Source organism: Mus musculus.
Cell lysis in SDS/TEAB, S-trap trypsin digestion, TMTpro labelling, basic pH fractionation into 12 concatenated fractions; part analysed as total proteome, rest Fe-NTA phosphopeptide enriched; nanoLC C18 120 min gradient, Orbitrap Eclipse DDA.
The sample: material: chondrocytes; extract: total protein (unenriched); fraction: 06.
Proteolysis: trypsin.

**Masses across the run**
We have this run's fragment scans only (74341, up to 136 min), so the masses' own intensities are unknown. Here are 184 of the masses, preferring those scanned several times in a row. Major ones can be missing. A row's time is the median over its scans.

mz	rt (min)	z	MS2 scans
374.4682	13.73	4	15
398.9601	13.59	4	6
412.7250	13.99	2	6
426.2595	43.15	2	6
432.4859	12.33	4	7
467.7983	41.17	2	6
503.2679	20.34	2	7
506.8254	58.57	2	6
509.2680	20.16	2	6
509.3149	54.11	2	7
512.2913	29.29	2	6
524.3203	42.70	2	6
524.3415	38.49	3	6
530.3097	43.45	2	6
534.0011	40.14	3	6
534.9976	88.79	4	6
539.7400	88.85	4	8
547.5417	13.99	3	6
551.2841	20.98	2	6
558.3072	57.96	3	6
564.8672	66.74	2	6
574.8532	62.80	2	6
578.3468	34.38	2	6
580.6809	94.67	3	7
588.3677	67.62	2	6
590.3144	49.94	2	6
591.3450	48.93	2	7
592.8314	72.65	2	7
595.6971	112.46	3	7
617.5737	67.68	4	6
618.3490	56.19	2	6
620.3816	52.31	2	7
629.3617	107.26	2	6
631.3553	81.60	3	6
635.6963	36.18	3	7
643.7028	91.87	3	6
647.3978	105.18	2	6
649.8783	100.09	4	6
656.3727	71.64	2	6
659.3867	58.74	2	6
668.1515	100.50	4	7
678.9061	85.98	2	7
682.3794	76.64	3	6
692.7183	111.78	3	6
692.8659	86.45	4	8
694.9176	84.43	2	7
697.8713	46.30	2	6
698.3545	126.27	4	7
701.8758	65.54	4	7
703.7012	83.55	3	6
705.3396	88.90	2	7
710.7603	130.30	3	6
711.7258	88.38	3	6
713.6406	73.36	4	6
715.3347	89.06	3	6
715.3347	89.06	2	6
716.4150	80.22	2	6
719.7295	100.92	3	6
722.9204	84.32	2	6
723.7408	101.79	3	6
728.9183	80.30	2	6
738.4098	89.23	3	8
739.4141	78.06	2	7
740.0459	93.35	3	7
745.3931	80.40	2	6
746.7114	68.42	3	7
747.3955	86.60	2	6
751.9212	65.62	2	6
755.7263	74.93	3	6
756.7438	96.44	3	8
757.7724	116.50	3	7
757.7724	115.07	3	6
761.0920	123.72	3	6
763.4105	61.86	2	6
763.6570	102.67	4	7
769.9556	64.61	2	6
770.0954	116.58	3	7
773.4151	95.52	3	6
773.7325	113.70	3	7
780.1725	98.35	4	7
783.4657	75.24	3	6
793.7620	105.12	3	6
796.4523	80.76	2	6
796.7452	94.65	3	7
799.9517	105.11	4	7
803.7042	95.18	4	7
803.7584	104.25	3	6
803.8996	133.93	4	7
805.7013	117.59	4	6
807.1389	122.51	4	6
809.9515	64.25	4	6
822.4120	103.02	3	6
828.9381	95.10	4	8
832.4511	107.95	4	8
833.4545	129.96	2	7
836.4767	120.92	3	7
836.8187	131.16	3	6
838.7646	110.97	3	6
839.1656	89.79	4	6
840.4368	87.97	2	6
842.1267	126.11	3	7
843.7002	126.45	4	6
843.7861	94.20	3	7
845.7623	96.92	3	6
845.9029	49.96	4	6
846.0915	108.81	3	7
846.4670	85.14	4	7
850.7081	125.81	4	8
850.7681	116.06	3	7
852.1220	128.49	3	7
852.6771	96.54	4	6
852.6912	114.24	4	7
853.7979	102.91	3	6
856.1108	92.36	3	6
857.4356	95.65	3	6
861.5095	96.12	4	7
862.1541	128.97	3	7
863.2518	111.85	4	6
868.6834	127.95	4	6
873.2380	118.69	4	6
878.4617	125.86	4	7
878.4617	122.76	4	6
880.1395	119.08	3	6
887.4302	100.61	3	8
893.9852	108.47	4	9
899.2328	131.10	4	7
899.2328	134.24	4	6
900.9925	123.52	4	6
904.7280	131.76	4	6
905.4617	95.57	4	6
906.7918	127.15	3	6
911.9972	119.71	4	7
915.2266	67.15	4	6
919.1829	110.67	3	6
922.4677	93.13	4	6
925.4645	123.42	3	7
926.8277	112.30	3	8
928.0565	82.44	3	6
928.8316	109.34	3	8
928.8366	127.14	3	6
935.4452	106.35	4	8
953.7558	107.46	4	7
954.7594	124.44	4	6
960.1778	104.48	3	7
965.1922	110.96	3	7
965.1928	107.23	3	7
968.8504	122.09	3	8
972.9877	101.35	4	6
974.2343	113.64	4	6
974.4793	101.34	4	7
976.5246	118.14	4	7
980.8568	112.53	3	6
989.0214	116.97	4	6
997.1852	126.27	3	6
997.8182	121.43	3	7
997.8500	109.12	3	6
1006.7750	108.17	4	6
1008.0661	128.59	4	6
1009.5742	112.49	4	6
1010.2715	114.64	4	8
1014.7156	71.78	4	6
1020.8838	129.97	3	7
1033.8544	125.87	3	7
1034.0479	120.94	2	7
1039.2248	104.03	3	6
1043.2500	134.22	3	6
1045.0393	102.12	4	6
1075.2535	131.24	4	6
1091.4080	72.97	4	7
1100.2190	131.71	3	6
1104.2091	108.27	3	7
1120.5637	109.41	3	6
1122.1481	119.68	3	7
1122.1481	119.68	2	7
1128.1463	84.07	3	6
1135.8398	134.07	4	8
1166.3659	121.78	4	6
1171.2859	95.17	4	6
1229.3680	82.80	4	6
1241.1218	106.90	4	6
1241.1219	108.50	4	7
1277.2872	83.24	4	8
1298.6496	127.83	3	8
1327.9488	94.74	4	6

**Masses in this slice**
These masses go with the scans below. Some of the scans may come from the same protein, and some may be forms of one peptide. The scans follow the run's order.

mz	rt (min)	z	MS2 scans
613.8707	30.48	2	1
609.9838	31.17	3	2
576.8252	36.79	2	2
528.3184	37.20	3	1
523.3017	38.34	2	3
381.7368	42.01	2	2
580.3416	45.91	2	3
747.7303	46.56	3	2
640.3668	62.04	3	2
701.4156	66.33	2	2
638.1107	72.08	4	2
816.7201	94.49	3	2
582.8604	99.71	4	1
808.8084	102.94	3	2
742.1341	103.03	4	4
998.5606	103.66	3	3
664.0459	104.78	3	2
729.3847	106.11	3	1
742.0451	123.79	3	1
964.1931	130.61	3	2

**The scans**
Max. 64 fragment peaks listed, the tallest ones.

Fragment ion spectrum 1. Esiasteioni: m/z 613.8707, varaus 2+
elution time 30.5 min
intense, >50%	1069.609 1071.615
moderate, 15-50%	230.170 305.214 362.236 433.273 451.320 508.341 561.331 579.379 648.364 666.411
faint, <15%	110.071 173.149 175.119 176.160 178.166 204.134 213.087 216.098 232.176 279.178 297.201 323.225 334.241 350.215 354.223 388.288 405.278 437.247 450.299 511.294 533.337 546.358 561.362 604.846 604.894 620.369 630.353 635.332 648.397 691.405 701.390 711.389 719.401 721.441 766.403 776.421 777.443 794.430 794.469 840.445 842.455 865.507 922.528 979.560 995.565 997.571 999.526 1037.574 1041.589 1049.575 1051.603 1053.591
Labelled peaks: internal SAG (216.10), whole tag (305.21), a1 (334.24), b1 (362.24), a2 (405.28), b2 (433.27), y1 (451.32), y2 (508.34), a3 (533.34), b3 (561.33), y3 (579.38), a4 (620.37), b4-H2O (630.35), b4 (648.36), y4-H2O (648.40), y4 (666.41), a5 (691.41), b5-H2O (701.39), b5 (719.40), b6 (776.42), y5-NH3 (777.44), y5 (794.47), y6 (865.51)
Match: (+304.21)-GAQSAGK(+304.21) (secure, 99%)
Source protein: Death-inducer obliterator 1 (Dido1, Q8C9B9)

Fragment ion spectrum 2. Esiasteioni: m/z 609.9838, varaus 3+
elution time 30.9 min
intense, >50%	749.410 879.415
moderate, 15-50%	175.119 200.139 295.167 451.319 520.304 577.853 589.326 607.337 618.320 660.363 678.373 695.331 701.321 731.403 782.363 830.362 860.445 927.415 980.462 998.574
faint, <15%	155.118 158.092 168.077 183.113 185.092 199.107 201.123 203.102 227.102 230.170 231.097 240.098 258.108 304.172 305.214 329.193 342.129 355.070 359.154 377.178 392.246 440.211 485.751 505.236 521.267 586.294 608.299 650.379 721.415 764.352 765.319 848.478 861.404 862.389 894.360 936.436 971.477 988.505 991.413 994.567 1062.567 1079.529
Labelled peaks: y1-NH3 (158.09), y1 (175.12), internal VT-H2O (183.11), internal PS (185.09), internal TP (199.11), internal VT (201.12), whole tag (305.21), internal PSSS (359.15), b1 (392.25), y9++ (440.21), b2 (520.30), y5 (521.27), b3-H2O (589.33), b3 (607.34), y6 (608.30), a4 (650.38), b4-H2O (660.36), b4 (678.37), y7 (695.33), a5 (721.42), b5-H2O (731.40), b5 (749.41), y8-H2O (764.35), y8 (782.36), b6 (848.48), y9-H2O (861.40), y9-NH3 (862.39), y9 (879.42), y10 (980.46), y11 (1079.53)
Match: (+304.21)-SQSAAVTPSSSTSSAR (secure, 99%)
Source protein: Proteasomal ubiquitin receptor ADRM1 (Adrm1, Q9JKV1)

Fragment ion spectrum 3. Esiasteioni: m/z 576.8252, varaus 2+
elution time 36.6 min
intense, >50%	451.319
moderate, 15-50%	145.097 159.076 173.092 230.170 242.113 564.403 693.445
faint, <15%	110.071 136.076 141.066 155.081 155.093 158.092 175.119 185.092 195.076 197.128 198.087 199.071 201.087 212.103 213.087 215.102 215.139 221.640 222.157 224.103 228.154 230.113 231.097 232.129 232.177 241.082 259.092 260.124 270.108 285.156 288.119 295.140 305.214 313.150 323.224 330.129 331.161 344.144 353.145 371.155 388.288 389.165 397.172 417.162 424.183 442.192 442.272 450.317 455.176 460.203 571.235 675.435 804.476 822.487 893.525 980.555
Labelled peaks: internal AS-H2O (141.07), a2 (145.10), b2-H2O (155.08), internal AS (159.08), b2 (173.09), internal AE (201.09), internal ASA-H2O (212.10), internal ASA (230.11), internal EE-CO (231.10), a3 (232.13), internal EE-H2O (241.08), b3-H2O (242.11), internal EE (259.09), b3 (260.12), internal SAE-H2O (270.11), internal SAE (288.12), whole tag (305.21), b4-H2O (313.15), internal AEE (330.13), b4 (331.16), internal SAEE (417.16), b5-H2O (442.19), y1 (451.32), b5 (460.20), y2 (564.40), b6-H2O (571.24), y3-H2O (675.44), y3 (693.45), y4-H2O (804.48), y4 (822.49), y5 (893.53), y6 (980.56)
Match: TASAEEIK(+304.21) (secure, 99%)
Source protein: Phospholipase A-2-activating protein (Plaa, P27612)

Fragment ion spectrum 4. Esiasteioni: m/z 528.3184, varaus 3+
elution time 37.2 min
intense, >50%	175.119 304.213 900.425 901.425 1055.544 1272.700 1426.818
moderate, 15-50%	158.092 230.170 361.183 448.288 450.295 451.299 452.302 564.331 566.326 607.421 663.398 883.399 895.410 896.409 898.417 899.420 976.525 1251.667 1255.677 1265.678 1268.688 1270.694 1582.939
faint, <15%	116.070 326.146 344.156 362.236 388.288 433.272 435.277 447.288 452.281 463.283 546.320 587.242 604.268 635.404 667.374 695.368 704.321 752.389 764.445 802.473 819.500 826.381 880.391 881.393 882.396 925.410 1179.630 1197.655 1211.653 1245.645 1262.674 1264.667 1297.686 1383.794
Labelled peaks: y1-NH3 (158.09), y1 (175.12), y2++ (304.21), b1 (362.24), b2 (463.28), b3-H2O (546.32), b3 (564.33), y2 (607.42), a4 (635.40), b4 (663.40), b5 (764.45), y4-NH3 (802.47), y4 (819.50), b7 (976.53), precursor (1582.94)
Match: (+304.21)-GTTVTPDK(+304.21)R (secure, 99%)
Source protein: Proteasomal ubiquitin receptor ADRM1 (Adrm1, Q9JKV1)

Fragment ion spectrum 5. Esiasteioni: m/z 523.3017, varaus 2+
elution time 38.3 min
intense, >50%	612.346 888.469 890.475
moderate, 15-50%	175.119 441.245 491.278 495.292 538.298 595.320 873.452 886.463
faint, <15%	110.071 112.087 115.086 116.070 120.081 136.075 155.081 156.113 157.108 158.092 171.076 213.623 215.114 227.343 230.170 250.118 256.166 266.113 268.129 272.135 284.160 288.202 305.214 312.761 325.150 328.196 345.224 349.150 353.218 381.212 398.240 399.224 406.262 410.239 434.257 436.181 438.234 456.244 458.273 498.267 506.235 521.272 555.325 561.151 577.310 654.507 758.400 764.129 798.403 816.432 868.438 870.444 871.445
Labelled peaks: imm(R-NH3) (112.09), y1-H2O (157.11), y1-NH3 (158.09), y1 (175.12), internal GPP(+15.99) (268.13), internal P(+15.99)GL (284.16), y2 (288.20), whole tag (305.21), internal GPP(+15.99)G (325.15), y3-NH3 (328.20), y3 (345.22), internal PP(+15.99)GL (381.21), a1 (406.26), b1 (434.26), y4-NH3 (441.25), y4 (458.27), b2 (491.28), y5-NH3 (538.30), y5 (555.33), y6-NH3 (595.32), y6 (612.35), b5 (758.40)
Match: (+304.21)-EGPP(+15.99)GLR (favoured, 75%)
Source protein: Collagen alpha-2(V) chain (Col5a2, Q3U962), if the peptide is right

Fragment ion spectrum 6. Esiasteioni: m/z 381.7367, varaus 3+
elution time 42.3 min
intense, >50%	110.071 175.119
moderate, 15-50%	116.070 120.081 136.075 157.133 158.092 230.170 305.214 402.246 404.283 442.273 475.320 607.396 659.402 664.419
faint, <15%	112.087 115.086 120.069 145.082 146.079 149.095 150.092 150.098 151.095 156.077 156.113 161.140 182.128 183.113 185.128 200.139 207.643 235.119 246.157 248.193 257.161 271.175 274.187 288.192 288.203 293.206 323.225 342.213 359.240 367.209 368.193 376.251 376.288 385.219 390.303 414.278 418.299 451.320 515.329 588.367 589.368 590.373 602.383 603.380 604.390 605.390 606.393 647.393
Labelled peaks: no ion series assigned
Match: none found

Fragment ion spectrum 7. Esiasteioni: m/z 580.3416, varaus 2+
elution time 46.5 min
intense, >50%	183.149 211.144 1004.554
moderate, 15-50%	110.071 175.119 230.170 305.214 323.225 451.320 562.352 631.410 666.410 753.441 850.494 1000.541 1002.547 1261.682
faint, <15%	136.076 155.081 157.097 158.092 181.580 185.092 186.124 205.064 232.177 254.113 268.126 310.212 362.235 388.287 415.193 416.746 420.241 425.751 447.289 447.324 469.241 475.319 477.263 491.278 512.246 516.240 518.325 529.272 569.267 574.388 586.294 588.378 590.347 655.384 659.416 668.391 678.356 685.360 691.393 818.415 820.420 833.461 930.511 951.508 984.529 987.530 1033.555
Labelled peaks: y1-NH3 (158.09), y1 (175.12), whole tag (305.21), b1 (362.24), y4-NH3 (415.19), a2 (447.32), b2 (475.32), y5-NH3 (512.25), y5 (529.27), y6-NH3 (569.27), b3 (574.39), y6 (586.29), b4 (631.41), y7 (685.36)
Match: (+304.21)-GLVGPP(+15.99)GSR (uncertain, 40%)
Source protein: Collagen alpha-2(V) chain (Col5a2, Q3U962) (or a close relative), if the peptide is right

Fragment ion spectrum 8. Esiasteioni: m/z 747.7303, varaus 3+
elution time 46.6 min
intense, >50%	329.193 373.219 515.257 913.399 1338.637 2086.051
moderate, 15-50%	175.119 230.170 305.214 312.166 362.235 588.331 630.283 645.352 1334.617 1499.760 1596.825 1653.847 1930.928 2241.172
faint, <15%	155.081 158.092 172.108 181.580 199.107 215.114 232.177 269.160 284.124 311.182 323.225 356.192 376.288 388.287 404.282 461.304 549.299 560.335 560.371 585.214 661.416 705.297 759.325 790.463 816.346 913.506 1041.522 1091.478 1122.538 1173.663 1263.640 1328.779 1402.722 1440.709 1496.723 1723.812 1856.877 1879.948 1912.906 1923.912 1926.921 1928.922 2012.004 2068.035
Labelled peaks: internal GP (155.08), y1-NH3 (158.09), y1 (175.12), y2-NH3 (215.11), internal PEG (284.12), whole tag (305.21), y3-H2O (311.18), y3-NH3 (312.17), y3 (329.19), b1 (362.24), y5 (515.26), a3 (560.34), internal PGEDGE (585.21), b3 (588.33), y6 (630.28), b4 (645.35), y7 (759.33), y8 (816.35), y9 (913.40), b8 (1328.78), y11 (1402.72), y13 (1596.83), y14 (1653.85), y16 (1879.95), precursor (2241.17)
Match: (+304.21)-GPEGPPGK(+304.21)PGEDGEPGR (secure, 99%)
Source protein: Collagen alpha-2(V) chain (Col5a2, Q3U962)
Apparently also in the isolation window: (+304.21)-VGVTEGC(+57.02)DPTR/2 at m/z 747.88, with y3 (373.22), b2 (461.30), b3 (560.37), b4 (661.42), y6 (705.30), b5 (790.46), y10 (1091.48), b8 (1122.54)

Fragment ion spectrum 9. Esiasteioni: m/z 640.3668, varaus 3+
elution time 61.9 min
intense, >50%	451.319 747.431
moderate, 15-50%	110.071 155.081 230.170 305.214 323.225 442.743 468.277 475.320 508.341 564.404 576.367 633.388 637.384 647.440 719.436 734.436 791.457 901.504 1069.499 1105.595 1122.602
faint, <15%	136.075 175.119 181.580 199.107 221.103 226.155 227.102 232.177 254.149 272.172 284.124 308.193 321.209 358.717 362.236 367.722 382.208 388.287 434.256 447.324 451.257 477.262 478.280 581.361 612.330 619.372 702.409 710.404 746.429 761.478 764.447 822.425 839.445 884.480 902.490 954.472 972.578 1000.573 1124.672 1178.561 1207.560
Labelled peaks: internal PG (155.08), internal PE-CO (199.11), internal PE (227.10), internal PGV (254.15), internal GPE (284.12), whole tag (305.21), y4-H2O++ (358.72), b1 (362.24), y4++ (367.72), internal PGVQ (382.21), a2 (447.32), y6-H2O++ (451.26), y1 (451.32), b2 (475.32), y2 (508.34), b3 (576.37), y3-H2O (619.37), b4 (633.39), y3 (637.38), a5 (719.44), y4 (734.44), b5 (747.43), y5 (791.46), b7-NH3 (884.48), b7 (901.50), y6-NH3 (902.49), a8 (972.58), b8 (1000.57)
Match: (+304.21)-GLTGNPGVQGPEGK(+304.21) (secure, 99%)
Source protein: Collagen alpha-2(V) chain (Col5a2, Q3U962)
Apparently also in the isolation window: (+304.21)-YLEEDDHM(+15.99)IK(+304.21)/3 at m/z 639.67, with y2 (564.40), b2 (581.36), b3 (710.40), b4 (839.45), b5 (954.47), b6 (1069.50)

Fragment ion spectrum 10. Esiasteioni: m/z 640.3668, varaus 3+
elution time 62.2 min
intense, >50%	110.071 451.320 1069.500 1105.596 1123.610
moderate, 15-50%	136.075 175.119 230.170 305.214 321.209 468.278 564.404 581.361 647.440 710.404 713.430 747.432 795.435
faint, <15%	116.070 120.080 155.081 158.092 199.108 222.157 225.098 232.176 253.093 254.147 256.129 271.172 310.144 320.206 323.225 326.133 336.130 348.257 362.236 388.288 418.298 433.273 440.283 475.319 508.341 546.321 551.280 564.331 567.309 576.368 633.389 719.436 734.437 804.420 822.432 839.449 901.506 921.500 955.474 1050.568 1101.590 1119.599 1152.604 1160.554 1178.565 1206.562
Same precursor as scan 9 and at about the same time. Recurring here: scan 9's b2, b3, b4, b5, b7, y1, y2 and y4.
Labelled peaks: whole tag (305.21), b1 (362.24), y1 (451.32), b2 (475.32), y2 (508.34), b3 (576.37), b4 (633.39), a5 (719.44), y4 (734.44), b5 (747.43), b7 (901.51)
Match: (+304.21)-GLTGNPGVQGPEGK(+304.21) (probable, 90%)
Source protein: Collagen alpha-2(V) chain (Col5a2, Q3U962)
Apparently also in the isolation window: (+304.21)-YLEEDDHM(+15.99)IK(+304.21)/3 at m/z 639.67, with y2 (564.40), b2 (581.36), b3 (710.40), b4 (839.45), b6 (1069.50), b7 (1206.56)

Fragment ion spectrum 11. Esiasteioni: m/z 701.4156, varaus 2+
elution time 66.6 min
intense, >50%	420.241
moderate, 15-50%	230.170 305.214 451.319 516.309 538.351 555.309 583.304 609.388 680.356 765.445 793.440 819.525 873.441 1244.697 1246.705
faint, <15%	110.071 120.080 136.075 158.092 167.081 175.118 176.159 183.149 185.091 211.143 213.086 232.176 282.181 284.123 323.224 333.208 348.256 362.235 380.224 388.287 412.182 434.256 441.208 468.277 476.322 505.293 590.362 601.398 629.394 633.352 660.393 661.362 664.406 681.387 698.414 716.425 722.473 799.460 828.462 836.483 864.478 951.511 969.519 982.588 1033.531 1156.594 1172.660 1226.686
Labelled peaks: imm(Y) (136.08), internal PL-CO (183.15), internal PL (211.14), internal PLA (282.18), whole tag (305.21), b1 (420.24), y1 (451.32), y2 (538.35), a2 (555.31), b2 (583.30), y3 (609.39), b3 (680.36), y4 (722.47), a4 (765.45), b4 (793.44), y5 (819.53), a5 (836.48), b5 (864.48), b6 (951.51), y6 (982.59)
Match: (+304.21)-DYPLASK(+304.21) (secure, 99%)
Source protein: Inosine-5'-monophosphate dehydrogenase 2 (Impdh2, P24547) (or a close relative)

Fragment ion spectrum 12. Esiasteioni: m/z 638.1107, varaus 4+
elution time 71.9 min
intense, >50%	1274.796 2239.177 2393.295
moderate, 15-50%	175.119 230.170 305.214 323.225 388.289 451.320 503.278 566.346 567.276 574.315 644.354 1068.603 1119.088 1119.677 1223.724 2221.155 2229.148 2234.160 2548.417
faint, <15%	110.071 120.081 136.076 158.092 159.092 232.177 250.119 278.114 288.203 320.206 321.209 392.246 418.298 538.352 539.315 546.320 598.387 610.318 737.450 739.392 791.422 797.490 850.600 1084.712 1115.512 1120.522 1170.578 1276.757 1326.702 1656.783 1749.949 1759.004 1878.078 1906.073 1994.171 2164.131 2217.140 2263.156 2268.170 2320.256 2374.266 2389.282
Labelled peaks: imm(F) (120.08), y1-NH3 (158.09), y1 (175.12), y2 (288.20), whole tag (305.21), y5 (644.35), y6 (791.42), y7 (1223.72), b6 (1326.70), b7 (1759.00), a8 (1878.08), b8 (1906.07)
Match: (+304.21)-K(+304.21)ESEEDK(+304.21)FPVC(+57.02)IR (probable, 90%)
Source protein: Transcription factor SOX-9 (Sox9, Q04887)

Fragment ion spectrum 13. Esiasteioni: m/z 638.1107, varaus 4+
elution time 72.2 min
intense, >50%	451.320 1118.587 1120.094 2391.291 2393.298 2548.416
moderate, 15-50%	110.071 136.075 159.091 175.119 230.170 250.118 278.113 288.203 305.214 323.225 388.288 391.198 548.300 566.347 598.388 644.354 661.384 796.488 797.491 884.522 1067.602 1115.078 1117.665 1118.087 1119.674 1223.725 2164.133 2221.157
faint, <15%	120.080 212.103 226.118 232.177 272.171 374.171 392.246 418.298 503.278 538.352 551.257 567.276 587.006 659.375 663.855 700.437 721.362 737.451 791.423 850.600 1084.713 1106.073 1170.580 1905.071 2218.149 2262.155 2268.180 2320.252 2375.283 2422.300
Same precursor as scan 12 and at about the same time. Recurring here: scan 12's y1, y2, y5, y6 and y7.
Labelled peaks: imm(F) (120.08), y1 (175.12), y2 (288.20), whole tag (305.21), b7+++ (587.01), y5 (644.35), b6++ (663.86), y6 (791.42), y7 (1223.73)
Match: (+304.21)-K(+304.21)ESEEDK(+304.21)FPVC(+57.02)IR (probable, 90%)
Source protein: Transcription factor SOX-9 (Sox9, Q04887)

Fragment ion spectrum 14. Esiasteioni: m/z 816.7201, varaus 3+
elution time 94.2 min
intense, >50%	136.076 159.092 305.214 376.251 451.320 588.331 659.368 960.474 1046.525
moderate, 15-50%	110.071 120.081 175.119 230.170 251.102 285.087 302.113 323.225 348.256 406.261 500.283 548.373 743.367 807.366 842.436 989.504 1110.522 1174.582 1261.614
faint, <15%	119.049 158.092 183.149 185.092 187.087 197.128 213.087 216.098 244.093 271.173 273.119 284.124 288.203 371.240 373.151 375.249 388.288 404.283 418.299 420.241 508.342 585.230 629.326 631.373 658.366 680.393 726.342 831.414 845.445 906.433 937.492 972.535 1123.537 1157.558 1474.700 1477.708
Labelled peaks: imm(F) (120.08), imm(Y) (136.08), y1-NH3 (158.09), imm(W) (159.09), y1 (175.12), internal PD-CO (185.09), internal PD (213.09), internal SQ (216.10), internal NE (244.09), internal YS (251.10), y2-NH3 (271.17), internal SQG (273.12), internal PDA (284.12), y2 (288.20), internal WD (302.11), whole tag (305.21), a1 (348.26), y3-CH4SO (371.24), internal DAW (373.15), b1 (376.25), y4-CH4SO (500.28), internal PDAWD (585.23), b3 (588.33), y5-CH4SO (629.33), a4 (631.37), b4 (659.37), y6-CH4SO (743.37), y6 (807.37), y7-CH4SO (842.44), b5 (845.45), y7 (906.43), b6 (960.47), y8-CH4SO (989.50), y9-CH4SO (1046.53), y9 (1110.52), b7 (1123.54), y10-CH4SO (1174.58), y11-CH4SO (1261.61)
Match: (+304.21)-APDAWDYSQGFVNEEM(+15.99)IR (secure, 99%)
Source protein: NADH-cytochrome b5 reductase 3 (Cyb5r3, Q9DCN2)

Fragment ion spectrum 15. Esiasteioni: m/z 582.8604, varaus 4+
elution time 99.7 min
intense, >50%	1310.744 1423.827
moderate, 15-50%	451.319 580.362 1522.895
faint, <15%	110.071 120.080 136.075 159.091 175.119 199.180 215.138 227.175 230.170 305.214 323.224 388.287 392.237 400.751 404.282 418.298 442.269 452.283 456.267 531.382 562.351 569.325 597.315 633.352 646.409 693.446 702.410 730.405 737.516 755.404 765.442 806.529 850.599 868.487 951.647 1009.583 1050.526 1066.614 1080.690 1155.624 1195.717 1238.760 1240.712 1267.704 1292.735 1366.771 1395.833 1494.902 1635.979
Labelled peaks: internal LL-CO (199.18), internal LT (215.14), internal LL (227.18), whole tag (305.21), y1 (451.32), y2-H2O (562.35), y2 (580.36), y3 (693.45), b1 (737.52), y4 (806.53), b2 (850.60), b3 (951.65), b4 (1080.69), b5 (1195.72), b6-H2O (1292.74), b6 (1310.74), a7 (1395.83), b7 (1423.83), a8 (1494.90), b8 (1522.90), b9 (1635.98)
Match: (+304.21)-K(+304.21)LTEDDLVLLEK(+304.21) (secure, 99%)
Source protein: Phospholipase A-2-activating protein (Plaa, P27612)

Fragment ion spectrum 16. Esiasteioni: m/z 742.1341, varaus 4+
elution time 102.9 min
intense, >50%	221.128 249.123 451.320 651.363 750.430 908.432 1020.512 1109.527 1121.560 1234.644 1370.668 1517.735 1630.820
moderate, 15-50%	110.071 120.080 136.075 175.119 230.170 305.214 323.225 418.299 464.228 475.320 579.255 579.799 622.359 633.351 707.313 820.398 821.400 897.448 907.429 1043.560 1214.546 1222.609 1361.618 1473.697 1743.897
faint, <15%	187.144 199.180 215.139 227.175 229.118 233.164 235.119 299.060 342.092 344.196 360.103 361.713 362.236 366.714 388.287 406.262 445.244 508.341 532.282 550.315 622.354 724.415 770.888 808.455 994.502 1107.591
Labelled peaks: imm(F) (120.08), y1 (175.12), whole tag (305.21), internal EDD-H2O (342.09), internal EDD (360.10), b1 (406.26), b3 (550.32), y6++ (579.80), b4-H2O (633.35), b4 (651.36), b5 (750.43), b7 (994.50), y5 (1043.56), b8 (1109.53), b9 (1222.61), y8 (1370.67), y9 (1517.74), y10 (1630.82), y11 (1743.90)
Match: (+304.21)-TSGTVEDDLIIFPDDC(+57.02)EFK(+304.21)R (secure, 99%)
Source protein: Proteasomal ubiquitin receptor ADRM1 (Adrm1, Q9JKV1)

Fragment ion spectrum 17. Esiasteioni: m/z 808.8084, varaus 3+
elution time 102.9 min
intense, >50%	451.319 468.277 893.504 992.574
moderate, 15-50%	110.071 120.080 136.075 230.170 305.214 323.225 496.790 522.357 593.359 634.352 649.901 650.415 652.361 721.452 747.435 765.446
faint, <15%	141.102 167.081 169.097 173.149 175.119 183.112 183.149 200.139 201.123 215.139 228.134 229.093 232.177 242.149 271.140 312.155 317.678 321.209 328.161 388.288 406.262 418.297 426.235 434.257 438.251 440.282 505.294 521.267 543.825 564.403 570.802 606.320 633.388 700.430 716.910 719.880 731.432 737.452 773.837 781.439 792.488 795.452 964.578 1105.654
Labelled peaks: imm(Y) (136.08), internal SL-H2O (183.11), internal QV-CO (200.14), internal SL (201.12), internal QV (228.13), internal GGN (229.09), internal LQ (242.15), internal GNV (271.14), whole tag (305.21), internal GGNV (328.16), internal PSLQ (426.24), a1 (440.28), y1 (451.32), b1 (468.28), y2 (522.36), y3-NH3 (633.39), b3-H2O (634.35), y3 (650.42), b3 (652.36), y4 (721.45), a4 (737.45), b4-H2O (747.44), b4 (765.45), y5 (792.49), b5 (893.50), a6 (964.58), b6 (992.57), b7 (1105.65)
Match: (+304.21)-YPSLQVIGGNVVTAAQAK(+304.21) (secure, 99%)
Source protein: Inosine-5'-monophosphate dehydrogenase 2 (Impdh2, P24547)

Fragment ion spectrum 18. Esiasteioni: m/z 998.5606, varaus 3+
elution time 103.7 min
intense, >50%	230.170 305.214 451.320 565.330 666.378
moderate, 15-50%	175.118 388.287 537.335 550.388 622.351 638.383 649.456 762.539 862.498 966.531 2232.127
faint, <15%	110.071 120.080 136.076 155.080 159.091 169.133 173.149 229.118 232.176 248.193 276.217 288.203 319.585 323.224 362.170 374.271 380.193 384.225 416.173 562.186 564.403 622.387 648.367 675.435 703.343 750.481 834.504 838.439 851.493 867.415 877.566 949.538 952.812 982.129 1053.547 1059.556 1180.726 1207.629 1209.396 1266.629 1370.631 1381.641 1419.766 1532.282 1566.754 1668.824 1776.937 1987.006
Labelled peaks: imm(F) (120.08), imm(Y) (136.08), internal DL (229.12), whole tag (305.21), internal YTP (362.17), a1 (374.27), y1 (451.32), a2 (537.34), y2 (550.39), b2 (565.33), a3 (638.38), b3-H2O (648.37), y3 (649.46), b3 (666.38), y4 (762.54), a5 (834.50), b5 (862.50), y5 (877.57), b6 (949.54), y8 (1180.73), b10 (1381.64), b15 (2232.13)
Match: (+304.21)-PYTPVSSDDDK(+304.21)GFVDLVVK(+304.21) (secure, 99%)
Source protein: NADH-cytochrome b5 reductase 3 (Cyb5r3, Q9DCN2)

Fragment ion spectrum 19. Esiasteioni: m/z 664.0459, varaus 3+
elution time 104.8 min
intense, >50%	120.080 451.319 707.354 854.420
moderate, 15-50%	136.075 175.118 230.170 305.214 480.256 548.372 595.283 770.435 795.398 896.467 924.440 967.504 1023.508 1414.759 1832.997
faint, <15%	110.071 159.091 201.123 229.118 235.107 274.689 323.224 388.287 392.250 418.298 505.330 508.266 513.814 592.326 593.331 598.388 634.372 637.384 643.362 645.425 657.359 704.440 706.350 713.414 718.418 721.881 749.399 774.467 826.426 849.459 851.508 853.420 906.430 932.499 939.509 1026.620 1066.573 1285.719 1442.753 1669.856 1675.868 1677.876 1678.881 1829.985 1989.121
Labelled peaks: imm(F) (120.08), imm(W) (159.09), y2++ (274.69), whole tag (305.21), y1 (451.32), y2 (548.37), b6++ (593.33), b7++ (657.36), b3-NH3 (704.44), b8++ (721.88), b4-NH3 (851.51), a8 (1414.76), b8 (1442.75)
Match: (+304.21)-RLFFWMQEPK(+304.21) (probable, 90%)
Source protein: Proteasomal ubiquitin receptor ADRM1 (Adrm1, Q9JKV1)

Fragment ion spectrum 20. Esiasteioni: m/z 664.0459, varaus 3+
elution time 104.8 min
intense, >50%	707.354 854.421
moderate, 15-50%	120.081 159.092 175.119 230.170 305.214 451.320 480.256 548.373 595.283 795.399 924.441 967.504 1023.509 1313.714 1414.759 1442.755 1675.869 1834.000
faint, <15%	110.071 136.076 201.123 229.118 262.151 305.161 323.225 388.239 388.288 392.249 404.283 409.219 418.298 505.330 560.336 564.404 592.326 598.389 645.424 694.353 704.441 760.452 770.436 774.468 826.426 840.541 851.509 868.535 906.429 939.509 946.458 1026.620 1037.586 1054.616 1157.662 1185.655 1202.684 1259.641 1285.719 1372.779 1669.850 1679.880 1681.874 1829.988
Same precursor as scan 19 and at about the same time. Recurring here: scan 19's b8, y1 and y2.
Labelled peaks: imm(F) (120.08), imm(W) (159.09), whole tag (305.21), y1 (451.32), y2 (548.37), b3-NH3 (704.44), a4 (840.54), b4-NH3 (851.51), b4 (868.54), a5 (1026.62), b5-NH3 (1037.59), b5 (1054.62), a6 (1157.66), b6 (1185.66), a7 (1285.72), b7 (1313.71), a8 (1414.76), b8 (1442.76)
Match: (+304.21)-RLFFWMQEPK(+304.21) (secure, 99%)
Source protein: Proteasomal ubiquitin receptor ADRM1 (Adrm1, Q9JKV1)

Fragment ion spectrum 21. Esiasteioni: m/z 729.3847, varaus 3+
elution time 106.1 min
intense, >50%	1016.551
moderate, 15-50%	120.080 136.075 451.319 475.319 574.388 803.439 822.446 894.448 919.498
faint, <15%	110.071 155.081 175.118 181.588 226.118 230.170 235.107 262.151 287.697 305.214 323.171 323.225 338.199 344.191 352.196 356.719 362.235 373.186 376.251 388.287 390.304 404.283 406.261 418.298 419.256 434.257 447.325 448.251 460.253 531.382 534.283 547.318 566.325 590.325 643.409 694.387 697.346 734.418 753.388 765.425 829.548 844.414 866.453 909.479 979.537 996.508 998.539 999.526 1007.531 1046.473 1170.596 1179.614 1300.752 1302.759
Labelled peaks: imm(F) (120.08), imm(Y) (136.08), internal PG (155.08), y1 (175.12), internal PGA (226.12), y2 (262.15), whole tag (305.21), internal PPGA (323.17), y3-NH3 (344.19), b1 (362.24), internal PGAF (373.19), a2 (447.33), y4 (448.25), y9++ (460.25), b2 (475.32), y5 (547.32), b3 (574.39), y6 (694.39), b4 (734.42), y7 (765.43), y8 (822.45), a5 (866.45), b5 (894.45), y9 (919.50), a6 (979.54), y10-H2O (998.54), y10-NH3 (999.53), b6 (1007.53), y10 (1016.55), b7 (1170.60), y11 (1179.61)
Match: (+304.21)-GLVC(+57.02)C(+57.02)LYPPGAFVSVSR (secure, 99%)
Source protein: Phospholipase A-2-activating protein (Plaa, P27612)

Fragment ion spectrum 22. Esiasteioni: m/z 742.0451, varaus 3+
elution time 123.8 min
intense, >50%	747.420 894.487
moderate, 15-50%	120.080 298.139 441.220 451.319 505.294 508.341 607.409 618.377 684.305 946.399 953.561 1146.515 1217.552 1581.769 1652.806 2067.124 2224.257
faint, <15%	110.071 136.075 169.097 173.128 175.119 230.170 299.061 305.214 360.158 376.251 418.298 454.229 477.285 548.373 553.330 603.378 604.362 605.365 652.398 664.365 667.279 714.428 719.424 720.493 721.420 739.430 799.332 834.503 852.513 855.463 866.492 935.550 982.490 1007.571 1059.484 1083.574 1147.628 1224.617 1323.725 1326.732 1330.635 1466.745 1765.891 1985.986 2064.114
Labelled peaks: imm(H) (110.07), imm(F) (120.08), y1 (175.12), whole tag (305.21), b1 (376.25), y3 (441.22), b2 (505.29), b3 (618.38), y5-NH3 (667.28), y5 (684.31), a4 (719.42), b4 (747.42), y6 (799.33), a5 (866.49), b5 (894.49), y7 (946.40), b6 (1007.57), y8 (1059.48), y9 (1146.52), b8-H2O (1147.63), y10 (1217.55), y11 (1330.64), b13-H2O (1765.89)
Match: (+304.21)-AELEFLASIFDQDHER (secure, 99%)
Source protein: Expressed sequence AA414768 (AA414768, A0ABJ3HP67)

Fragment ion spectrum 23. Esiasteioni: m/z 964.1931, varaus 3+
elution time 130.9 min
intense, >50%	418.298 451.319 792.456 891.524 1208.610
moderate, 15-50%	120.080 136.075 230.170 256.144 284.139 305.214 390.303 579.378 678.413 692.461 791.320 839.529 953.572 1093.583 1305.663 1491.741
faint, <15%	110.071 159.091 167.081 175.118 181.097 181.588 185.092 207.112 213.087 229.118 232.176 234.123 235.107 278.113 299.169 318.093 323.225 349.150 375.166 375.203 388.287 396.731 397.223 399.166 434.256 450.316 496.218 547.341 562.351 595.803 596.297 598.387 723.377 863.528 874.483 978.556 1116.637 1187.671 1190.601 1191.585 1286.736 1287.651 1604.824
Labelled peaks: imm(F) (120.08), imm(Y) (136.08), imm(W) (159.09), internal DP-CO (185.09), internal AY-CO (207.11), internal DP (213.09), internal AY (235.11), internal PW-CO (256.14), internal YN (278.11), internal PW (284.14), whole tag (305.21), internal SDD (318.09), internal AYN (349.15), internal PYN (375.17), internal NFL (375.20), a1 (390.30), internal PWL (397.22), internal DPW (399.17), b1 (418.30), y1 (451.32), internal AYNF (496.22), y2-NH3 (562.35), y2 (579.38), b3 (678.41), y3 (692.46), b4 (792.46), y4 (839.53), a5 (863.53), b5 (891.52), y5 (953.57), b6 (978.56), b7 (1093.58), y6 (1116.64), y7 (1187.67), b8-H2O (1190.60), b8-NH3 (1191.59), b8 (1208.61), y8 (1286.74), b9-H2O (1287.65), b9 (1305.66), b10 (1491.74), b11 (1604.82)
Match: (+304.21)-LPYNVSDDPWLVAYNFLQK(+304.21) (secure, 99%)
Source protein: Phospholipase A-2-activating protein (Plaa, P27612)

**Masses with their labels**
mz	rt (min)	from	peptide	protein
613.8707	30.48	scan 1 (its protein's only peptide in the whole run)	(+304.21)-GAQSAGK(+304.21)	Dido1 (rests on one peptide)
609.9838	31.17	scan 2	(+304.21)-SQSAAVTPSSSTSSAR	Adrm1
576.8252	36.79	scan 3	TASAEEIK(+304.21)	Plaa
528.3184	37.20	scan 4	(+304.21)-GTTVTPDK(+304.21)R	Adrm1
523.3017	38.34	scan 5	(+304.21)-EGPP(+15.99)GLR (uncertain)	Col5a2, if the peptide is right
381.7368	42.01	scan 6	unknown	-
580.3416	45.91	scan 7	(+304.21)-GLVGPP(+15.99)GSR (only a guess)	Col5a2 (or a close relative), if the peptide is right
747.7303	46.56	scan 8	(+304.21)-GPEGPPGK(+304.21)PGEDGEPGR	Col5a2
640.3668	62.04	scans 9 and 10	(+304.21)-GLTGNPGVQGPEGK(+304.21)	Col5a2
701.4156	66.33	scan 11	(+304.21)-DYPLASK(+304.21)	Impdh2 (or a close relative)
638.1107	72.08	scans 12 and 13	(+304.21)-K(+304.21)ESEEDK(+304.21)FPVC(+57.02)IR	Sox9
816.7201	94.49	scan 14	(+304.21)-APDAWDYSQGFVNEEM(+15.99)IR	Cyb5r3
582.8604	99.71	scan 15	(+304.21)-K(+304.21)LTEDDLVLLEK(+304.21)	Plaa
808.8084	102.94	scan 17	(+304.21)-YPSLQVIGGNVVTAAQAK(+304.21)	Impdh2
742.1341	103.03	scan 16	(+304.21)-TSGTVEDDLIIFPDDC(+57.02)EFK(+304.21)R	Adrm1
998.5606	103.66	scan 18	(+304.21)-PYTPVSSDDDK(+304.21)GFVDLVVK(+304.21)	Cyb5r3
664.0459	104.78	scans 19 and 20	(+304.21)-RLFFWMQEPK(+304.21)	Adrm1
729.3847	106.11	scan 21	(+304.21)-GLVC(+57.02)C(+57.02)LYPPGAFVSVSR	Plaa
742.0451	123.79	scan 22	(+304.21)-AELEFLASIFDQDHER	Expressed sequence AA414768 (A0ABJ3HP67)
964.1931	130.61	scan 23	(+304.21)-LPYNVSDDPWLVAYNFLQK(+304.21)	Plaa

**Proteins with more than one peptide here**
- Scans 2, 4, 16, 19 and 20: 4 peptides of Proteasomal ubiquitin receptor ADRM1 (Adrm1, Q9JKV1). These scans cover residues 35-43, 65-84, 104-113 and 211-226 of its 407 residues.
- Scans 3, 15, 21 and 23: 4 peptides of Phospholipase A-2-activating protein (Plaa, P27612). These scans cover residues 23-39, 304-311, 418-436 and 567-578 of its 794 residues.
- Scans 8, 9 and 10: 2 peptides of Collagen alpha-2(V) chain (Col5a2, Q3U962). These scans cover residues 253-269 and 571-584 of its 1497 residues. Scans 5 and 7 may belong here too.
- Scans 11 and 17: 2 peptides of Inosine-5'-monophosphate dehydrogenase 2 (Impdh2, P24547). These scans cover residues 232-238 and 294-311 of its 514 residues. 1 of the peptides could also come from a close relative.
- Scans 14 and 18: 2 peptides of NADH-cytochrome b5 reductase 3 (Cyb5r3, Q9DCN2). These scans cover residues 93-111 and 242-259 of its 301 residues.